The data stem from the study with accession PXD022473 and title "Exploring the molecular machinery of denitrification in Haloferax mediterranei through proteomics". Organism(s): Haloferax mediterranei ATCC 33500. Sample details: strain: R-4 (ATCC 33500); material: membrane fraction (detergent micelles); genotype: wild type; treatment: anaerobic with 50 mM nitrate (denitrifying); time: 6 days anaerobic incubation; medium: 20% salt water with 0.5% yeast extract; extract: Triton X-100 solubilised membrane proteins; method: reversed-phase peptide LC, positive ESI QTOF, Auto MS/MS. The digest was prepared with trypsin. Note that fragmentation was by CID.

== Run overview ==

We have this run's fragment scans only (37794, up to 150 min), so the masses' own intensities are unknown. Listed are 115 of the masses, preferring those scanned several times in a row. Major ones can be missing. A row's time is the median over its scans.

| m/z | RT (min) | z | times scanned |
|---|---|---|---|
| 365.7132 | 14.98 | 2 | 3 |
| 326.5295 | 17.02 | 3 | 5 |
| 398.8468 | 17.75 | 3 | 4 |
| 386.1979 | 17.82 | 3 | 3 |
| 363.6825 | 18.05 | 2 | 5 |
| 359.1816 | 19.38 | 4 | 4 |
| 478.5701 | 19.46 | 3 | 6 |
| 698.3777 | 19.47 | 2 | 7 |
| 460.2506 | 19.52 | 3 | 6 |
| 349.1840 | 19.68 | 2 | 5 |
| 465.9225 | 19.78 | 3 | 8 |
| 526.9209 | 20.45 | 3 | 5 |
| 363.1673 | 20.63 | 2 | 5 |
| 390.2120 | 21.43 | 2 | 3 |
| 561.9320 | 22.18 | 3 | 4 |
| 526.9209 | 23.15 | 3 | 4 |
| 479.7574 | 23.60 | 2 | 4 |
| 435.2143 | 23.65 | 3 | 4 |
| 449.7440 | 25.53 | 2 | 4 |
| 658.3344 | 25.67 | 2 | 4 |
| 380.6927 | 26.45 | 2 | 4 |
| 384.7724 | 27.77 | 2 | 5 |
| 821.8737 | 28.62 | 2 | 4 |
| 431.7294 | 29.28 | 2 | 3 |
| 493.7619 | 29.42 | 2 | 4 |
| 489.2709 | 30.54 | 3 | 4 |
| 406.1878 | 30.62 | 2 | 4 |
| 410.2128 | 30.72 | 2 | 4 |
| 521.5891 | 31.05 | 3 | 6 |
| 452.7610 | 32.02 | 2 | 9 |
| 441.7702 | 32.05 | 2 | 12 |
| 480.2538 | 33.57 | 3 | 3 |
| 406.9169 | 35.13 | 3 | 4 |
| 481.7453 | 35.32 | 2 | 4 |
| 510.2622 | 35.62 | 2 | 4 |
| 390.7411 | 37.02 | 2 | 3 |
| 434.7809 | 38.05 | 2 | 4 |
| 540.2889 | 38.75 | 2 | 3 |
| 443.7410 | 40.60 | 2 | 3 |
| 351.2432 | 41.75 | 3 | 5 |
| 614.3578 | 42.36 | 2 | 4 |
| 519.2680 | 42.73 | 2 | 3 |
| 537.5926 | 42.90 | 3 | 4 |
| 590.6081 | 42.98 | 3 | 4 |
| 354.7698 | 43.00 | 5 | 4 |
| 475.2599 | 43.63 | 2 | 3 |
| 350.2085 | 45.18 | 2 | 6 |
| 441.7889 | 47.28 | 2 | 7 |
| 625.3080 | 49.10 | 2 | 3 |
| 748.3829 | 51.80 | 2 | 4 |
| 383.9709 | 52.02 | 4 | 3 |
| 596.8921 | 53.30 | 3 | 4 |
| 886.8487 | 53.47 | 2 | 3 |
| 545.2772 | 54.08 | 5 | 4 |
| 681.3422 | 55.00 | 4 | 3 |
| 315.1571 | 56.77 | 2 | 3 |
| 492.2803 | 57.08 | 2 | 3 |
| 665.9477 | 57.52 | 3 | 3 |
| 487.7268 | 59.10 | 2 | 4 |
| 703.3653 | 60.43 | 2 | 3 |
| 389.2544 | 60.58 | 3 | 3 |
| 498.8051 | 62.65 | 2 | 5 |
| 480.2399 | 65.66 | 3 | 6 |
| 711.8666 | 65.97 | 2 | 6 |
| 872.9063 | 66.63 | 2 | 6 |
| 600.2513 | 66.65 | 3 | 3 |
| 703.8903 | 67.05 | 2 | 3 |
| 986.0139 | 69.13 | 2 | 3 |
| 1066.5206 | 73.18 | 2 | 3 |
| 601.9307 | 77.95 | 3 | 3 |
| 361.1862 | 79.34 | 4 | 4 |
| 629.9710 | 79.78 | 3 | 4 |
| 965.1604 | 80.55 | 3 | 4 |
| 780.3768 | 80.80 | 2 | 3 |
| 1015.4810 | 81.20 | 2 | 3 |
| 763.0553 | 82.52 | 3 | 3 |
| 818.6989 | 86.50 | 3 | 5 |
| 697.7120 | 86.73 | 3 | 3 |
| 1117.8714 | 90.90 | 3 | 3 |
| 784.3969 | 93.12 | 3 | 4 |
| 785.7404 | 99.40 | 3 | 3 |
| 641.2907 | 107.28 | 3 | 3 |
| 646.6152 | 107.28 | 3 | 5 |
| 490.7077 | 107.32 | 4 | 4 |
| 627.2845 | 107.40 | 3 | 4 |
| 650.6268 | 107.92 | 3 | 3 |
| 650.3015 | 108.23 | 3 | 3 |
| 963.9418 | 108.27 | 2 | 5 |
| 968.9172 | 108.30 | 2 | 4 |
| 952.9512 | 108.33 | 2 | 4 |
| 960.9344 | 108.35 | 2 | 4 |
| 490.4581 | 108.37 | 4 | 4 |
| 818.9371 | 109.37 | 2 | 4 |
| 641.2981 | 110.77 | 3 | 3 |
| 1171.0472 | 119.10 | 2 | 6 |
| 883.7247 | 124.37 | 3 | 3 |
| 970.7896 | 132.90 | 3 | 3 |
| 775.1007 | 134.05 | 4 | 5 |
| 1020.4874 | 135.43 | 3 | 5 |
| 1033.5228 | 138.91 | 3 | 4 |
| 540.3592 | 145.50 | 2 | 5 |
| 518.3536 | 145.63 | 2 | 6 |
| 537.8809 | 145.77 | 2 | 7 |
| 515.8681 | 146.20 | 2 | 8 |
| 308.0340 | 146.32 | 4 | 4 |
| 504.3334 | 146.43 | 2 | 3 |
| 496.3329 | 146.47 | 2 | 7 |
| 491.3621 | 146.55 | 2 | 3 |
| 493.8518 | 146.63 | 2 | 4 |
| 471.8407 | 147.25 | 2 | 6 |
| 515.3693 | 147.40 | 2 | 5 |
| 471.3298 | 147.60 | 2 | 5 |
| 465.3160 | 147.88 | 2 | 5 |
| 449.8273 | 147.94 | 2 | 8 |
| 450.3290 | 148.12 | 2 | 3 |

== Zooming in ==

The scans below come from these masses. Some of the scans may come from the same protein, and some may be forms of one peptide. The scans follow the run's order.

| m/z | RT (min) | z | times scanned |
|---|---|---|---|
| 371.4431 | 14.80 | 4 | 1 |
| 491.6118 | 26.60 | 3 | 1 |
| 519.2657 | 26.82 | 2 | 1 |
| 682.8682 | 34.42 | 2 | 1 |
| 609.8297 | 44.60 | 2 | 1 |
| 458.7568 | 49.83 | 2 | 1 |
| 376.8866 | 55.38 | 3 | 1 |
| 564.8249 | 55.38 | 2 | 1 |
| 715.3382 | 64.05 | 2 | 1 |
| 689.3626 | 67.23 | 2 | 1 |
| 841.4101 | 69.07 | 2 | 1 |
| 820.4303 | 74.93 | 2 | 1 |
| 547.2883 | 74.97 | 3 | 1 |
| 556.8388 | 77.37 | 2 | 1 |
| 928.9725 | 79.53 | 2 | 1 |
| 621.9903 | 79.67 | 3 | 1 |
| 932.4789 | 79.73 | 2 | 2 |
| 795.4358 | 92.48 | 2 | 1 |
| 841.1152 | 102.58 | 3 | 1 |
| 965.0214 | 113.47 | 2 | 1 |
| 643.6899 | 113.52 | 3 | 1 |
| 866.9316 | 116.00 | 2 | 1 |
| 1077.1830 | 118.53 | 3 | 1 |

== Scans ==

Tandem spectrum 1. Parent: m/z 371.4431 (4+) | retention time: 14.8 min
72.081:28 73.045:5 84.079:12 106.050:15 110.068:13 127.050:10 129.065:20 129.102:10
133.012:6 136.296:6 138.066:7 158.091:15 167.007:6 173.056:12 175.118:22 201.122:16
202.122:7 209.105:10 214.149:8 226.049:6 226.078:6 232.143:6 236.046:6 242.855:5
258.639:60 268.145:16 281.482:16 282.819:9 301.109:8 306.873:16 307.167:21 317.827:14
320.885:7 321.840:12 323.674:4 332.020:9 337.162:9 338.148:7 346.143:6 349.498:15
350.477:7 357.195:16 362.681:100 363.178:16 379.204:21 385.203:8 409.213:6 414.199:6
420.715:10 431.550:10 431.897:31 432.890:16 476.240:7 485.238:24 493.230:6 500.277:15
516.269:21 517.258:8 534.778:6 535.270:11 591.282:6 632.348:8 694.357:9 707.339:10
Identified fragments: [(175.118, "y1"), (632.348, "y5"), (385.203, "y6²⁺"), (420.715, "y7²⁺"), (485.238, "y8²⁺"), (534.778, "y9²⁺"), (173.056, "b2"), (301.109, "b3"), (414.199, "b4"), (158.091, "y1-NH3"), (357.195, "y3-H2O"), (476.240, "y8-H2O²⁺"), (338.148, "internal EAH"), (72.081, "imm(V)"), (110.068, "imm(H)")]
Peptide call: GDQIVEAHKEEAR via the M+1 peak
Est. probability: 99%

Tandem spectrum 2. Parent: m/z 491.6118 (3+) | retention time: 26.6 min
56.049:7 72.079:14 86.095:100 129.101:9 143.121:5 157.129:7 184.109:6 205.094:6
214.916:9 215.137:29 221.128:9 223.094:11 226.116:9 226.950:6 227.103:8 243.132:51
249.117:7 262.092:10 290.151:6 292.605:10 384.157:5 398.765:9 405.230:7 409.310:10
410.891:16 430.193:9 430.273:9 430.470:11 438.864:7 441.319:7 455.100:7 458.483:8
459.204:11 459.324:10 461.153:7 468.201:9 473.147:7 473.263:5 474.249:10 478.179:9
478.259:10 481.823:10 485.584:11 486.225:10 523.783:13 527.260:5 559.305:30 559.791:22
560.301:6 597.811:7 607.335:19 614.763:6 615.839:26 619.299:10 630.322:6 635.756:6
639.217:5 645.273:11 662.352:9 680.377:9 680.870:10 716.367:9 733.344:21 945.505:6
Identified fragments: [(716.367, "y6"), (945.505, "y8"), (473.263, "y8²⁺"), (523.783, "y9²⁺"), (559.305, "y10²⁺"), (615.839, "y11²⁺"), (680.377, "y12²⁺"), (243.132, "b2"), (607.335, "y11-NH3²⁺"), (215.137, "a2"), (86.095, "imm(L/I)")]
Peptide call: IEIATTKPTNTQR
Est. probability: 99%

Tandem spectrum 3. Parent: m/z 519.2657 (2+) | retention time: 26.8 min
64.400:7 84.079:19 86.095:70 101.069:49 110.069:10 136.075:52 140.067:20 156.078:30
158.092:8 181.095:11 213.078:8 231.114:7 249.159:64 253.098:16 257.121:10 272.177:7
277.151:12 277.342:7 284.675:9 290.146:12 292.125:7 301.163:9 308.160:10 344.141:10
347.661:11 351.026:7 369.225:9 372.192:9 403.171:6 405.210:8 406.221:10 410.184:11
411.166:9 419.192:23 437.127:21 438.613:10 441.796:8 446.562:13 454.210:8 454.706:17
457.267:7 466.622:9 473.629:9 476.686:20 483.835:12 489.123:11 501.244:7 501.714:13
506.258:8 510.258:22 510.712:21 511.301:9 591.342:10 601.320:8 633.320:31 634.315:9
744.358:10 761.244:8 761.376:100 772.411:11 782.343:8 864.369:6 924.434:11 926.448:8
Identified fragments: [(290.146, "y2"), (419.192, "y3"), (633.320, "y5"), (761.376, "y6"), (924.434, "y7"), (277.151, "b2"), (405.210, "b3"), (506.258, "b4"), (158.092, "y1-NH3"), (308.160, "y5-H2O²⁺"), (744.358, "y6-NH3"), (372.192, "y6-H2O²⁺"), (454.210, "y7-NH3²⁺"), (249.159, "a2"), (510.258, "precursor-H2O²⁺"), (86.095, "imm(L/I)"), (101.069, "imm(Q)"), (136.075, "imm(Y)")]
Peptide call: IYQTIEDR
Est. probability: 99%

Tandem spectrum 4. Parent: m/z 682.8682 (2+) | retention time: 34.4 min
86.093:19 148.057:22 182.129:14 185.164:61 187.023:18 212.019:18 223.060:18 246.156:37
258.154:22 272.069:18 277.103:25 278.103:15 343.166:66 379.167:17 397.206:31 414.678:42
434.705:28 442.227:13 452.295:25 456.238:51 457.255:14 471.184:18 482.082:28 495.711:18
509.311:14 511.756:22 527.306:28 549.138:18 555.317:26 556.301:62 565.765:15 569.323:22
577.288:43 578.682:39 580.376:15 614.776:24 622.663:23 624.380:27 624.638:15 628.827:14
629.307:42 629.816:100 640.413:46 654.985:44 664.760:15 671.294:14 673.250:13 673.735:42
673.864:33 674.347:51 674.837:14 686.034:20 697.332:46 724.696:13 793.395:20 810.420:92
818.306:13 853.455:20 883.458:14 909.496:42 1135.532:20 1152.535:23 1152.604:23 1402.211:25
Identified fragments: [(246.156, "y2"), (697.332, "y6"), (810.420, "y7"), (909.496, "y8"), (456.238, "b4"), (555.317, "b5"), (793.395, "y7-NH3"), (397.206, "y7-NH3²⁺"), (1135.532, "y10-NH3"), (185.164, "a2"), (673.864, "precursor-H2O²⁺"), (674.347, "precursor-NH3²⁺"), (442.227, "internal VDQV")]
Peptide call: LVDQVIGQEHAR
Est. probability: 90%

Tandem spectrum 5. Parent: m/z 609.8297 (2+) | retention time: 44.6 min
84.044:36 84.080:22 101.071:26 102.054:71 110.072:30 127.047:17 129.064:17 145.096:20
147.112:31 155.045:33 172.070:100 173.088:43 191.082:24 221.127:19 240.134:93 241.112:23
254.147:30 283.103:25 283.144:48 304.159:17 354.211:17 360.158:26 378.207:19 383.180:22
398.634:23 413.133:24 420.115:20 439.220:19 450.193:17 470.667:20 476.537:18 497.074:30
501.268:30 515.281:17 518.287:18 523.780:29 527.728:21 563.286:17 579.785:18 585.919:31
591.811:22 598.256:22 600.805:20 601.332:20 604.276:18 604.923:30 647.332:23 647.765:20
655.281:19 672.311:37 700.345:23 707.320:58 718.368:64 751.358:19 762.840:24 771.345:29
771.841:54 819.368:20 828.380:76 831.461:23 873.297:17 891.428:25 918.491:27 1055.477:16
Identified fragments: [(304.159, "y2"), (518.287, "y4"), (647.332, "y5"), (718.368, "y6"), (831.461, "y7"), (918.491, "y8"), (523.780, "y9²⁺"), (501.268, "b5"), (283.144, "b3-H2O"), (145.096, "a2"), (600.805, "precursor-H2O²⁺"), (84.044, "imm(E-H2O)"), (101.071, "imm(Q)"), (102.054, "imm(E)")]
Peptide call: ATQSLAELTER
Est. probability: 90%

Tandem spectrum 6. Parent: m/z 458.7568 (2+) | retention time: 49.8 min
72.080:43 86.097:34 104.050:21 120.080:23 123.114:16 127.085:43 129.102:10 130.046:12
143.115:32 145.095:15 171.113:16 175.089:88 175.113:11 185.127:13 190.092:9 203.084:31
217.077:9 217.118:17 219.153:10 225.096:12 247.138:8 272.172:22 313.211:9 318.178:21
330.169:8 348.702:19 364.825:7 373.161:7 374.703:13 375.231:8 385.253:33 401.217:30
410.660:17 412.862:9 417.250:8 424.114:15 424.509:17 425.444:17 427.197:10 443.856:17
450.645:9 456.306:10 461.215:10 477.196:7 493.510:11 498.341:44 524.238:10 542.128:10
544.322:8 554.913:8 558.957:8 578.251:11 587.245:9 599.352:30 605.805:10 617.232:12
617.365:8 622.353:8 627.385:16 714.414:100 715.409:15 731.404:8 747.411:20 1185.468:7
Identified fragments: [(272.172, "y2"), (385.253, "y3"), (498.341, "y4"), (627.385, "y5"), (714.414, "y6"), (203.084, "b2"), (348.702, "y6-H2O²⁺"), (175.089, "a2"), (330.169, "internal SEL"), (86.097, "imm(L/I)"), (104.050, "imm(M)")]
Peptide call: AMSELLPR
Est. probability: 90%

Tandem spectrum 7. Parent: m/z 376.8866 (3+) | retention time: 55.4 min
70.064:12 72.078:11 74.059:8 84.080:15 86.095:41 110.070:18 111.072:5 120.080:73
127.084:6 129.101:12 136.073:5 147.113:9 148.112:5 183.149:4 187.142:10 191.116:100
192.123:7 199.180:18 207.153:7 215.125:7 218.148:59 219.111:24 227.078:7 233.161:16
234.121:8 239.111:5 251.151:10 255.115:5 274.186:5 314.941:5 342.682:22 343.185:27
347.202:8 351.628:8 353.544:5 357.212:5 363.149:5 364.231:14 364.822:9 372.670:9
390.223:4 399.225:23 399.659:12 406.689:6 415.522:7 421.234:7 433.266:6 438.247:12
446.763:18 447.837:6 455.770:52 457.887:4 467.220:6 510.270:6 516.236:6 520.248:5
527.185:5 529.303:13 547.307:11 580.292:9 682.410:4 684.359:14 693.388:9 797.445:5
Identified fragments: [(147.113, "y1"), (74.059, "y1²⁺"), (218.148, "y2"), (547.307, "y5"), (684.359, "y6"), (342.682, "y6²⁺"), (797.445, "y7"), (399.225, "y7²⁺"), (455.770, "y8²⁺"), (529.303, "y9²⁺"), (219.111, "b2"), (129.101, "y1-H2O"), (390.223, "y7-H2O²⁺"), (446.763, "y8-H2O²⁺"), (191.116, "a2"), (239.111, "internal HT"), (364.231, "internal LLH"), (467.220, "internal HTID"), (84.080, "imm(K-NH3)"), (86.095, "imm(L/I)"), (110.070, "imm(H)"), (120.080, "imm(F)")]
Peptide call: AFLLHTIDAK
Est. probability: 99%

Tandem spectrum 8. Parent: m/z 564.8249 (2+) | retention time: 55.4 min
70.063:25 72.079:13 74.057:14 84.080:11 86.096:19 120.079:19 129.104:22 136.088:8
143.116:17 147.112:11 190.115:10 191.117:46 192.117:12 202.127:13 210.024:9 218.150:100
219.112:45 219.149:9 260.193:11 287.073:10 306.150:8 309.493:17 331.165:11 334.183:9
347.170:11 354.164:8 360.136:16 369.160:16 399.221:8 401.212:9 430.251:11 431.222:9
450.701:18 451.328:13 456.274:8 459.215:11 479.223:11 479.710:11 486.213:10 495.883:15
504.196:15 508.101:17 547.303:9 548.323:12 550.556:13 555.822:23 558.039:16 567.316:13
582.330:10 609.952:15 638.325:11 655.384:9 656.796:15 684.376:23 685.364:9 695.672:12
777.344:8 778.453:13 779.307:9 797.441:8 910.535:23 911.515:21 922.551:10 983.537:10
The same neutral mass as scan 7, in a different charge state and at about the same time. The peaks in common include scan 7's b2, y1, y2, y5 and y7.
Identified fragments: [(147.112, "y1"), (218.150, "y2"), (547.303, "y5"), (684.376, "y6"), (797.441, "y7"), (910.535, "y8"), (219.112, "b2"), (582.330, "b5"), (911.515, "b8"), (129.104, "y1-H2O"), (778.453, "b7-H2O"), (191.117, "a2"), (555.822, "precursor-H2O²⁺"), (84.080, "imm(K-NH3)"), (86.096, "imm(L/I)"), (120.079, "imm(F)")]
Peptide call: AFLLHTIDAK
Est. probability: 99%

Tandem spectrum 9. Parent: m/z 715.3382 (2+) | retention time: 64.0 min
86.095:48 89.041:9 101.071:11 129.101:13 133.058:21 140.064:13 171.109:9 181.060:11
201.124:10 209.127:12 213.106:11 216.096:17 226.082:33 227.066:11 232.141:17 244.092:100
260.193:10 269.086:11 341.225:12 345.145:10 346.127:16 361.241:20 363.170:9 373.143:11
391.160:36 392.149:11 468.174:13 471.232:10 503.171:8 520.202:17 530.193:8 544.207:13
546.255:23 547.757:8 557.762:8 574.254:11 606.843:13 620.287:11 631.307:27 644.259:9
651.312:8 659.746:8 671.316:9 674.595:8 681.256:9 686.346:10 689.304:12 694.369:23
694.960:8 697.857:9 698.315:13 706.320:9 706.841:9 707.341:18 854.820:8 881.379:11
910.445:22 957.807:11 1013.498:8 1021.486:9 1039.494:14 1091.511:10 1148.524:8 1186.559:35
Identified fragments: [(260.193, "y2"), (361.241, "y3"), (694.369, "y6"), (910.445, "y8"), (1039.494, "y9"), (1186.559, "y10"), (244.092, "b2"), (391.160, "b3"), (520.202, "b4"), (129.101, "y1-H2O"), (1021.486, "y9-H2O"), (226.082, "b2-H2O"), (227.066, "b2-NH3"), (503.171, "b4-NH3"), (216.096, "a2"), (363.170, "a3"), (706.320, "precursor-H2O²⁺"), (86.095, "imm(L/I)"), (101.071, "imm(Q)")]
Peptide call: DQFESEFDATLK
Est. probability: 90%

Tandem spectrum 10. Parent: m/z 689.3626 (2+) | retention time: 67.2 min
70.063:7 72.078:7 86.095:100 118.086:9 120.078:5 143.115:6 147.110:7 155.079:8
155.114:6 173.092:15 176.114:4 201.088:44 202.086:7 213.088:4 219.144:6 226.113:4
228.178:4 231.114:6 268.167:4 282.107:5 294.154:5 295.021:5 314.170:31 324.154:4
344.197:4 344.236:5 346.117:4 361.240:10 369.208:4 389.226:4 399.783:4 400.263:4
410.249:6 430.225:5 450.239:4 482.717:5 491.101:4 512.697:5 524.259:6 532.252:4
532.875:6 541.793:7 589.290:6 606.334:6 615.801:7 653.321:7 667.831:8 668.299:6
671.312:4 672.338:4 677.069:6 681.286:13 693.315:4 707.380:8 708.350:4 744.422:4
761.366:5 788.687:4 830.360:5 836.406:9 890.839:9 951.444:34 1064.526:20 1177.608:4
Identified fragments: [(147.110, "y1"), (361.240, "y3"), (606.334, "y5"), (707.380, "y6"), (836.406, "y7"), (951.444, "y8"), (1064.526, "y9"), (1177.608, "y10"), (201.088, "b2"), (314.170, "b3"), (671.312, "b6"), (524.259, "y9-NH3²⁺"), (653.321, "b6-H2O"), (173.092, "a2"), (86.095, "imm(L/I)")]
Peptide call: EAIIDETMNTLK
Est. probability: 90%

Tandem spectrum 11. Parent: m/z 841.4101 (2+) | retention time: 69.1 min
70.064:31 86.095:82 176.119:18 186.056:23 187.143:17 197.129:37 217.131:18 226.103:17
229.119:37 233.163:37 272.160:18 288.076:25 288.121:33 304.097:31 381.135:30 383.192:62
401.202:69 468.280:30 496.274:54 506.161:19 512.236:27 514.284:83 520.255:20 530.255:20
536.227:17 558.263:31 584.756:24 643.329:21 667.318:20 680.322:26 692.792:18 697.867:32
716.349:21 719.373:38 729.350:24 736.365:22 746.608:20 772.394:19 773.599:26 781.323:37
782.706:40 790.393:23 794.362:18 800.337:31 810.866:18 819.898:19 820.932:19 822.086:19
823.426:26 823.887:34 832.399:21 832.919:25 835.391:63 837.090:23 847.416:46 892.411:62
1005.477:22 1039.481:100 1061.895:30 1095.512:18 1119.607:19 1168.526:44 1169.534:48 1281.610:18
Identified fragments: [(835.391, "y7"), (892.411, "y8"), (1039.481, "y9"), (1168.526, "y10"), (584.756, "y10²⁺"), (1281.610, "y11"), (288.121, "b3"), (401.202, "b4"), (514.284, "b5"), (643.329, "b6"), (790.393, "b7"), (847.416, "b8"), (383.192, "b4-H2O"), (496.274, "b5-H2O"), (772.394, "b7-H2O"), (832.399, "precursor-H2O²⁺"), (272.160, "internal GTL"), (70.064, "imm(P)"), (86.095, "imm(L/I)"), (1169.534, "y10 13C")]
Peptide call: EGTLIEFGPESPSYR
Est. probability: 90%

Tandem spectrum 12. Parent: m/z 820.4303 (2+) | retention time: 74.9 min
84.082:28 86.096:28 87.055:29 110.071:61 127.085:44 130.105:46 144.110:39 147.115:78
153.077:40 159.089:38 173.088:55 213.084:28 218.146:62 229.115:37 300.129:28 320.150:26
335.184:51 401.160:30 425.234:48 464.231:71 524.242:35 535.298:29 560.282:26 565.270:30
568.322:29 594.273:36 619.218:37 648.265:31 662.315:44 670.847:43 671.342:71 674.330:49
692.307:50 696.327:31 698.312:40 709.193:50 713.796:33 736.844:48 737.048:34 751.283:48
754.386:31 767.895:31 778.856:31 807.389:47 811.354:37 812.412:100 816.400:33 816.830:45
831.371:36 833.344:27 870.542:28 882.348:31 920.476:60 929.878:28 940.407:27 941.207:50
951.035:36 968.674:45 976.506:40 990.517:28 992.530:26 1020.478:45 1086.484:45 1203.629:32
Identified fragments: [(464.231, "y4"), (976.506, "y8"), (1203.629, "y10"), (670.847, "y11²⁺"), (229.115, "b2"), (565.270, "b5"), (560.282, "y5-NH3"), (674.330, "y6-NH3"), (754.386, "y13-NH3²⁺"), (84.082, "imm(K-NH3)"), (86.096, "imm(L/I)"), (87.055, "imm(N)"), (110.071, "imm(H)"), (159.089, "imm(W)")]
Peptide call: DLAHQVVWNIESTK
Est. probability: 99%

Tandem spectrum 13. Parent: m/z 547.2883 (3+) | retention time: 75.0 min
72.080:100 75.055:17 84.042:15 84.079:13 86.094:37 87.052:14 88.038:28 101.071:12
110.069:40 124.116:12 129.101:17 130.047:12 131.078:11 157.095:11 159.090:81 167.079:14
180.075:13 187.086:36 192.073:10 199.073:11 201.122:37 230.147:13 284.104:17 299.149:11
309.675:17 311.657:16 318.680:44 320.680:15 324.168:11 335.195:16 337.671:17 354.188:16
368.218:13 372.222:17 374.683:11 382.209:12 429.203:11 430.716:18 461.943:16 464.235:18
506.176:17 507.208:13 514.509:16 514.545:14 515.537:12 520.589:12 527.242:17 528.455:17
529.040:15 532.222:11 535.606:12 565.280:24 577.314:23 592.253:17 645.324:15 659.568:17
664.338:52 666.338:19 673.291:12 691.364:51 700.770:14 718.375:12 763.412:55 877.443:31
Identified fragments: [(335.195, "y3"), (464.235, "y4"), (691.364, "y6"), (877.443, "y7"), (664.338, "b6"), (763.412, "b7"), (382.209, "b7²⁺"), (129.101, "y1-H2O"), (230.147, "y2-H2O"), (337.671, "y6-NH3²⁺"), (430.716, "y7-NH3²⁺"), (88.038, "a1"), (201.122, "a2"), (72.080, "imm(V)"), (86.094, "imm(L/I)"), (101.071, "imm(Q)"), (159.090, "imm(W)")]
Peptide call: DLAHQVVWNIESTK
Est. probability: 99%

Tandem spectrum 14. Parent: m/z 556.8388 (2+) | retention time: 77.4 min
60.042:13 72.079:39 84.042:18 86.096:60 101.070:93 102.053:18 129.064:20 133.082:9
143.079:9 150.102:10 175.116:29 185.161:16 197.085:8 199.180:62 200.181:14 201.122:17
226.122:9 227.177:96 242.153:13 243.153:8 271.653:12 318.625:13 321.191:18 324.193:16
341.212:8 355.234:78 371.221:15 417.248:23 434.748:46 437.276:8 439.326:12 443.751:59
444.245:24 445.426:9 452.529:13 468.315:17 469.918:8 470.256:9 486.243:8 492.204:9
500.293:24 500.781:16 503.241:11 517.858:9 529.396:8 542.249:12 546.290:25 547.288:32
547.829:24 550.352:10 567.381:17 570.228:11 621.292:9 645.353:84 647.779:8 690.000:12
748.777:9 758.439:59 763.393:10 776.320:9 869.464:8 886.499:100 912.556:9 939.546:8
Identified fragments: [(175.116, "y1"), (417.248, "y3"), (546.290, "y4"), (645.353, "y5"), (758.439, "y6"), (886.499, "y7"), (443.751, "y7²⁺"), (500.293, "y8²⁺"), (227.177, "b2"), (355.234, "b3"), (468.315, "b4"), (567.381, "b5"), (869.464, "y7-NH3"), (434.748, "y7-H2O²⁺"), (550.352, "b5-NH3"), (199.180, "a2"), (547.829, "precursor-H2O²⁺"), (470.256, "internal QLVE"), (72.079, "imm(V)"), (86.096, "imm(L/I)"), (101.070, "imm(Q)"), (102.053, "imm(E)")]
Peptide call: LLQLVEELR
Est. probability: 99%

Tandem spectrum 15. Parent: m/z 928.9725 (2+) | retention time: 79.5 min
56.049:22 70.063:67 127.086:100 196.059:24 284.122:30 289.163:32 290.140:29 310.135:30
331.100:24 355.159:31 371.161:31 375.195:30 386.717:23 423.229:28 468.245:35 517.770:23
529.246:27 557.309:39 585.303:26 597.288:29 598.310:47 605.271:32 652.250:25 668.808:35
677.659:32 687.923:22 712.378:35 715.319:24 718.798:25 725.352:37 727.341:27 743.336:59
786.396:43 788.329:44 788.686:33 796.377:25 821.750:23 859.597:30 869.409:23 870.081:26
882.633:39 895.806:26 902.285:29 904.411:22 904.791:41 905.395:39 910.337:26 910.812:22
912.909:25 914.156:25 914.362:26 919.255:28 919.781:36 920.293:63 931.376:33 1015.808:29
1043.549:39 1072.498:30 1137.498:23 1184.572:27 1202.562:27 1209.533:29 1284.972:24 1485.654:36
Identified fragments: [(375.195, "y3"), (1043.549, "y10"), (786.396, "y15²⁺"), (1184.572, "b12"), (355.159, "b4-H2O"), (468.245, "b5-H2O"), (597.288, "b6-H2O"), (725.352, "b7-H2O"), (796.377, "b8-H2O")]
Peptide call: EGVSLEQAGEIAQAVEAR
Est. probability: 60%

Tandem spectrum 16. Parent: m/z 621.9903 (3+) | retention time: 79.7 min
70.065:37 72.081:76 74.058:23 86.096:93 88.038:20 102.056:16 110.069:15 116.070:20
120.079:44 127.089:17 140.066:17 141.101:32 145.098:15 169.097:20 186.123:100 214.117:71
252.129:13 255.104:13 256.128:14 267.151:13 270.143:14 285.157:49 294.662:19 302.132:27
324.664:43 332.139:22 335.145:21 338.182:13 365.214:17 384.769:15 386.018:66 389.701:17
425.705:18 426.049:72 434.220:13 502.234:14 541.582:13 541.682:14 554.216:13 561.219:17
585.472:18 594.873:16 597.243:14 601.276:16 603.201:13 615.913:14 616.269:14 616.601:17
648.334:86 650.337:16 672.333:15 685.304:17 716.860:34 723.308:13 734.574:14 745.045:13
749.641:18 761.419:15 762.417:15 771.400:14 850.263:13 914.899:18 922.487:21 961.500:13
Identified fragments: [(365.214, "y3"), (648.334, "y6"), (761.419, "y7"), (961.500, "y9"), (716.860, "y14²⁺"), (214.117, "b2"), (285.157, "b3"), (186.123, "a2"), (270.143, "internal PAT"), (302.132, "internal TAE"), (70.065, "imm(P)"), (72.081, "imm(V)"), (86.096, "imm(L/I)"), (88.038, "imm(D)"), (102.056, "imm(E)"), (120.079, "imm(F)")]
Peptide call: NVAFPATTTAELPADFAK
Est. probability: 90%

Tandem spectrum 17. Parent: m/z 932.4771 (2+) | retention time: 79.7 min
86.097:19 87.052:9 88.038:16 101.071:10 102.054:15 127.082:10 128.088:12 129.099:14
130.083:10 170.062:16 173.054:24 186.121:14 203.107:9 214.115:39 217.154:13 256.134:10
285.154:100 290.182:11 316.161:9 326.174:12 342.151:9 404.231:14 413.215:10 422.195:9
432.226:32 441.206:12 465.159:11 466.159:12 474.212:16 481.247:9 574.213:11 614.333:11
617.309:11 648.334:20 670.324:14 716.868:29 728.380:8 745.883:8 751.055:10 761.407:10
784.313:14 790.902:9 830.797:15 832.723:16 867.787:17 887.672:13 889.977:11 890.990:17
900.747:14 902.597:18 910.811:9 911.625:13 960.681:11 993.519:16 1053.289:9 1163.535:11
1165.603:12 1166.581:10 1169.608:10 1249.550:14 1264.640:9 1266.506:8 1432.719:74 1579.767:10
The same neutral mass as scan 16, in a different charge state and at about the same time. Recurring here: that scan's b2, b3, y6, y7 and y14²⁺.
Identified fragments: [(648.334, "y6"), (761.407, "y7"), (481.247, "y9²⁺"), (1264.640, "y12"), (1432.719, "y14"), (716.868, "y14²⁺"), (1579.767, "y15"), (214.115, "b2"), (285.154, "b3"), (432.226, "b4"), (186.121, "a2"), (404.231, "a4"), (316.161, "internal AFP"), (86.097, "imm(L/I)"), (88.038, "imm(D)"), (102.054, "imm(E)")]
Peptide call: NVAFPATTTAELPADFAK
Est. probability: 90%

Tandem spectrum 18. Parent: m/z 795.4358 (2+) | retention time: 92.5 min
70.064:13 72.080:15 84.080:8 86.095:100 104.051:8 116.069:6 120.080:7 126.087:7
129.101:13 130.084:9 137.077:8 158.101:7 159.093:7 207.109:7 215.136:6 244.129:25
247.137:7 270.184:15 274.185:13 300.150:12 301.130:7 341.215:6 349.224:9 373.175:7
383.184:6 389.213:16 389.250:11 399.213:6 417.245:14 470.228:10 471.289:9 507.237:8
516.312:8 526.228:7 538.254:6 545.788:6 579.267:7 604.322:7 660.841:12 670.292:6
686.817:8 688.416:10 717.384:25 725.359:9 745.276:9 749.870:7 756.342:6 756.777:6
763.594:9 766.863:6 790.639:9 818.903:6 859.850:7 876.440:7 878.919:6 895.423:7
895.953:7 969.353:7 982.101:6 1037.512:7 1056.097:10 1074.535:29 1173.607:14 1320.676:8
Identified fragments: [(274.185, "y2"), (389.213, "y3"), (717.384, "y6"), (1074.535, "y9"), (1173.607, "y10"), (1320.676, "y11"), (660.841, "y11²⁺"), (270.184, "b3"), (417.245, "b4"), (516.312, "b5"), (129.101, "a2"), (389.250, "a4"), (215.136, "internal TL"), (72.080, "imm(V)"), (86.095, "imm(L/I)"), (120.080, "imm(F)")]
Peptide call: GVLFVDEINTLDVR
Est. probability: 90%

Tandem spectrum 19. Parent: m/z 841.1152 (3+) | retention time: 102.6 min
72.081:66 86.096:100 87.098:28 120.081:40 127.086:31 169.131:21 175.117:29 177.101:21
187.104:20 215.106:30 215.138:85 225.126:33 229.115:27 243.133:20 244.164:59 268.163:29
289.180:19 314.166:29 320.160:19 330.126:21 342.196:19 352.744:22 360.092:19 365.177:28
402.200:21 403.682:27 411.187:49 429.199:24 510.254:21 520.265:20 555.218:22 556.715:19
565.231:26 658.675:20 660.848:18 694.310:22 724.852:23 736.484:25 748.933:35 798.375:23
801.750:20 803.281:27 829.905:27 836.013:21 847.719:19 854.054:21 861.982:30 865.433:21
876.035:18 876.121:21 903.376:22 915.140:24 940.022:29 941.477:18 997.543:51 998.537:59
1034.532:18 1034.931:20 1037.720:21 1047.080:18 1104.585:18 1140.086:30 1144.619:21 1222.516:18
Identified fragments: [(244.164, "y2"), (1034.532, "y10"), (748.933, "y14²⁺"), (861.982, "y16²⁺"), (940.022, "y18²⁺"), (997.543, "y19²⁺"), (1047.080, "y20²⁺"), (1104.585, "y21²⁺"), (1140.086, "y22²⁺"), (243.133, "b2"), (314.166, "b3"), (429.199, "b4"), (225.126, "b2-H2O"), (411.187, "b4-H2O"), (510.254, "b5-H2O"), (215.138, "a2"), (72.081, "imm(V)"), (86.096, "imm(L/I)"), (120.081, "imm(F)")]
Peptide call: ELADVDGVEPHLLVDSASGLFLPK
Est. probability: 90%

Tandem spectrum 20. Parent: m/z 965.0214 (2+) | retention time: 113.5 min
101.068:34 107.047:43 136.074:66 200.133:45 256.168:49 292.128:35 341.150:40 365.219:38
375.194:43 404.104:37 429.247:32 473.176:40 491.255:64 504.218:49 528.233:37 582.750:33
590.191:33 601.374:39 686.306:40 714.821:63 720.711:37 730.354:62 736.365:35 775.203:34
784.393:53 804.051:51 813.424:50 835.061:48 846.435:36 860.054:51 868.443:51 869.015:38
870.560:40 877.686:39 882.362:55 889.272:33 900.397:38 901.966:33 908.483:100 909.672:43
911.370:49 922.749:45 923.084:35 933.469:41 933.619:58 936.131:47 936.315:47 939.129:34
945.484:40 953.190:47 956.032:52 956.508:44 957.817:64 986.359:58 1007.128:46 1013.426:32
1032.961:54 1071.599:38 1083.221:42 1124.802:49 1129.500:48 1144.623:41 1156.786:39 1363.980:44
Identified fragments: [(375.194, "y3"), (601.374, "y5"), (1071.599, "y9"), (908.483, "y16²⁺"), (429.247, "b4"), (956.032, "precursor-H2O²⁺"), (956.508, "precursor-NH3²⁺")]
Peptide call: LPAFTEQAVEEIILEAR
Est. probability: 90%

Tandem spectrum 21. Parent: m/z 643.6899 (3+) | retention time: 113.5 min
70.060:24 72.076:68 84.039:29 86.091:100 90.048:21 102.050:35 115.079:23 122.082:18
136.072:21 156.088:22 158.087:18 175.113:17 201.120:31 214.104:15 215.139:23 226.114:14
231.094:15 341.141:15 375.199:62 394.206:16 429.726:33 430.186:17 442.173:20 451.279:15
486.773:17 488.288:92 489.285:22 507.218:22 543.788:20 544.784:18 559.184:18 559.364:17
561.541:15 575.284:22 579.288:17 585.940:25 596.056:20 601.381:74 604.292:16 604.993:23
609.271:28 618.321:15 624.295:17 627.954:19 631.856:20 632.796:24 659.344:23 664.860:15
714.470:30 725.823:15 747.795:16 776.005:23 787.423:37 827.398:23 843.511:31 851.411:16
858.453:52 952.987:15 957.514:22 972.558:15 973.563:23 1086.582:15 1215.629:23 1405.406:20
Identified fragments: [(375.199, "y3"), (488.288, "y4"), (601.381, "y5"), (714.470, "y6"), (843.511, "y7"), (972.558, "y8"), (486.773, "y8²⁺"), (659.344, "b6"), (858.453, "b8"), (957.514, "b9")]
Peptide call: LPAFTEQAVEEIILEAR
Est. probability: 90%

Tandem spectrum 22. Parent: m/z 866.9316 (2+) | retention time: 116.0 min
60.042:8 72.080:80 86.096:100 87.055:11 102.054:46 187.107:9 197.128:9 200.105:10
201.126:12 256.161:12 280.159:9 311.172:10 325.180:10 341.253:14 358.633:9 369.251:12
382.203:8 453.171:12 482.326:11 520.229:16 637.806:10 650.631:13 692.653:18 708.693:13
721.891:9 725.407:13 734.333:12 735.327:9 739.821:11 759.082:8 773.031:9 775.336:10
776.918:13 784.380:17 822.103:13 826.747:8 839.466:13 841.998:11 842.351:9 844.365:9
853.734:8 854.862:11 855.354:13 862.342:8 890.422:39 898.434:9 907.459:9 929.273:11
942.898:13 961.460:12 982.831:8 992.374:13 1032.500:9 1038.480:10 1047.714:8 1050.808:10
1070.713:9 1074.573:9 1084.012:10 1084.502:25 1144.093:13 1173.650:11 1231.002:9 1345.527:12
Identified fragments: none made
Peptide call: no confident match

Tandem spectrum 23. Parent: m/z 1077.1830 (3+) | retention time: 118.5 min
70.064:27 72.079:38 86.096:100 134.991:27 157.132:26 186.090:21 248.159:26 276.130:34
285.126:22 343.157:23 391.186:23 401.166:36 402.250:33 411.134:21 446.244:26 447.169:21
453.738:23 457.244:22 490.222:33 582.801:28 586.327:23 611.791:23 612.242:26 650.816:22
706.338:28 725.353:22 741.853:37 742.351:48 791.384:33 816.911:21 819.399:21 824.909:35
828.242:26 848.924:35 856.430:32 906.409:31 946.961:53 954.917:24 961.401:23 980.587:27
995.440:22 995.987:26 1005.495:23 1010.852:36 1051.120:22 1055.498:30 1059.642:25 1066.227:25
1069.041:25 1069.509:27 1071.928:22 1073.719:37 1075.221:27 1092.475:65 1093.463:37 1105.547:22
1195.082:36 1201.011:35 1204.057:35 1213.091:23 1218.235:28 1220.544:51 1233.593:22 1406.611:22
Identified fragments: [(490.222, "y4"), (906.409, "y8"), (1092.475, "y10"), (1220.544, "y11"), (186.090, "b2"), (1055.498, "b10"), (741.853, "b14²⁺"), (791.384, "b15²⁺"), (1005.495, "b19²⁺"), (1069.509, "b20²⁺"), (1213.091, "b23²⁺"), (611.791, "b12-NH3²⁺"), (946.961, "b18-H2O²⁺"), (1204.057, "b23-H2O²⁺"), (70.064, "imm(P)"), (72.079, "imm(V)"), (86.096, "imm(L/I)"), (742.351, "b14²⁺ 13C")]
Peptide call: ANPSHASLYNALQDVLQ(deam)SVQGETDSLDEAR
Est. probability: 55%
Could also be: ANPSHASLYNALQDVLQSVQGETDSLDEAR via the M+1 peak (20%)
Either deamidation, or the instrument picked a heavier isotope.

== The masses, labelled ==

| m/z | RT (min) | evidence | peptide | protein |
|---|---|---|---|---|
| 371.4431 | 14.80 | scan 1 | GDQIVEAHKEEAR via the M+1 peak | lonB |
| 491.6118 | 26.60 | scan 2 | IEIATTKPTNTQR | mdh |
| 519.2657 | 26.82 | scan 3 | IYQTIEDR | rpoA'' |
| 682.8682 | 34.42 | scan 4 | LVDQVIGQEHAR | lonB |
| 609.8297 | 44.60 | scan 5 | ATQSLAELTER | eif2BD2 |
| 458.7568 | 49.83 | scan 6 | AMSELLPR | lonB |
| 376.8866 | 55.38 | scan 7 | AFLLHTIDAK | tppA |
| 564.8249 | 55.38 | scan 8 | AFLLHTIDAK | tppA |
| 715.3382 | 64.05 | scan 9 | DQFESEFDATLK | tppA |
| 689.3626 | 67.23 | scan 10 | EAIIDETMNTLK | rpoA'' |
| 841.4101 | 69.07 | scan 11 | EGTLIEFGPESPSYR | rpoA'' |
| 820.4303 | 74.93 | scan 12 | DLAHQVVWNIESTK | rpoA'' |
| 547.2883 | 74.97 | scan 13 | DLAHQVVWNIESTK | rpoA'' |
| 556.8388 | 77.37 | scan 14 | LLQLVEELR | rpoA'' |
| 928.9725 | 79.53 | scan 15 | EGVSLEQAGEIAQAVEAR (uncertain) | rpoA'', if the peptide is right |
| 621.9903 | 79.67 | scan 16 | NVAFPATTTAELPADFAK | tppA |
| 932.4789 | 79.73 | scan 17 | NVAFPATTTAELPADFAK | tppA |
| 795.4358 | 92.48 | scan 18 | GVLFVDEINTLDVR | lonB |
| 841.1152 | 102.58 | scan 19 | ELADVDGVEPHLLVDSASGLFLPK | eif2BD2 |
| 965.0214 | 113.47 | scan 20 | LPAFTEQAVEEIILEAR | lonB |
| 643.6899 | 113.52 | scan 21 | LPAFTEQAVEEIILEAR | lonB |
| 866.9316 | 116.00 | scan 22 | unknown | - |
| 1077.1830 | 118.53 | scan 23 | ANPSHASLYNALQDVLQ(deam)SVQGETDSLDEAR (uncertain) | eif2BD2, if the peptide is right |

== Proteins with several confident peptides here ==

- Scans 1, 4, 6, 18, 20 and 21: 5 peptides of Archaeal Lon protease (lonB, I3R2K5). These scans cover residues 86-97, 126-133, 161-173, 287-300 and 396-412 of its 695 residues.
- Scans 3, 10, 11, 12, 13 and 14: 5 peptides of DNA-directed RNA polymerase subunit Rpo1C (rpoA'', I3R1G3). These scans cover residues 34-41, 136-149, 206-220, 222-230 and 300-311 of its 419 residues. Scan 15 may belong here too.
- Scans 5 and 19: 2 peptides of Initiation factor 2B (eif2BD2, I3R836). These scans cover residues 24-34 and 162-185 of its 282 residues. Scan 23 may belong here too.
- Scans 7, 8, 9, 16 and 17: 3 peptides of ABC transporter substrate-binding protein (tppA, I3R0K5). These scans cover residues 78-89, 212-221 and 327-344 of its 378 residues.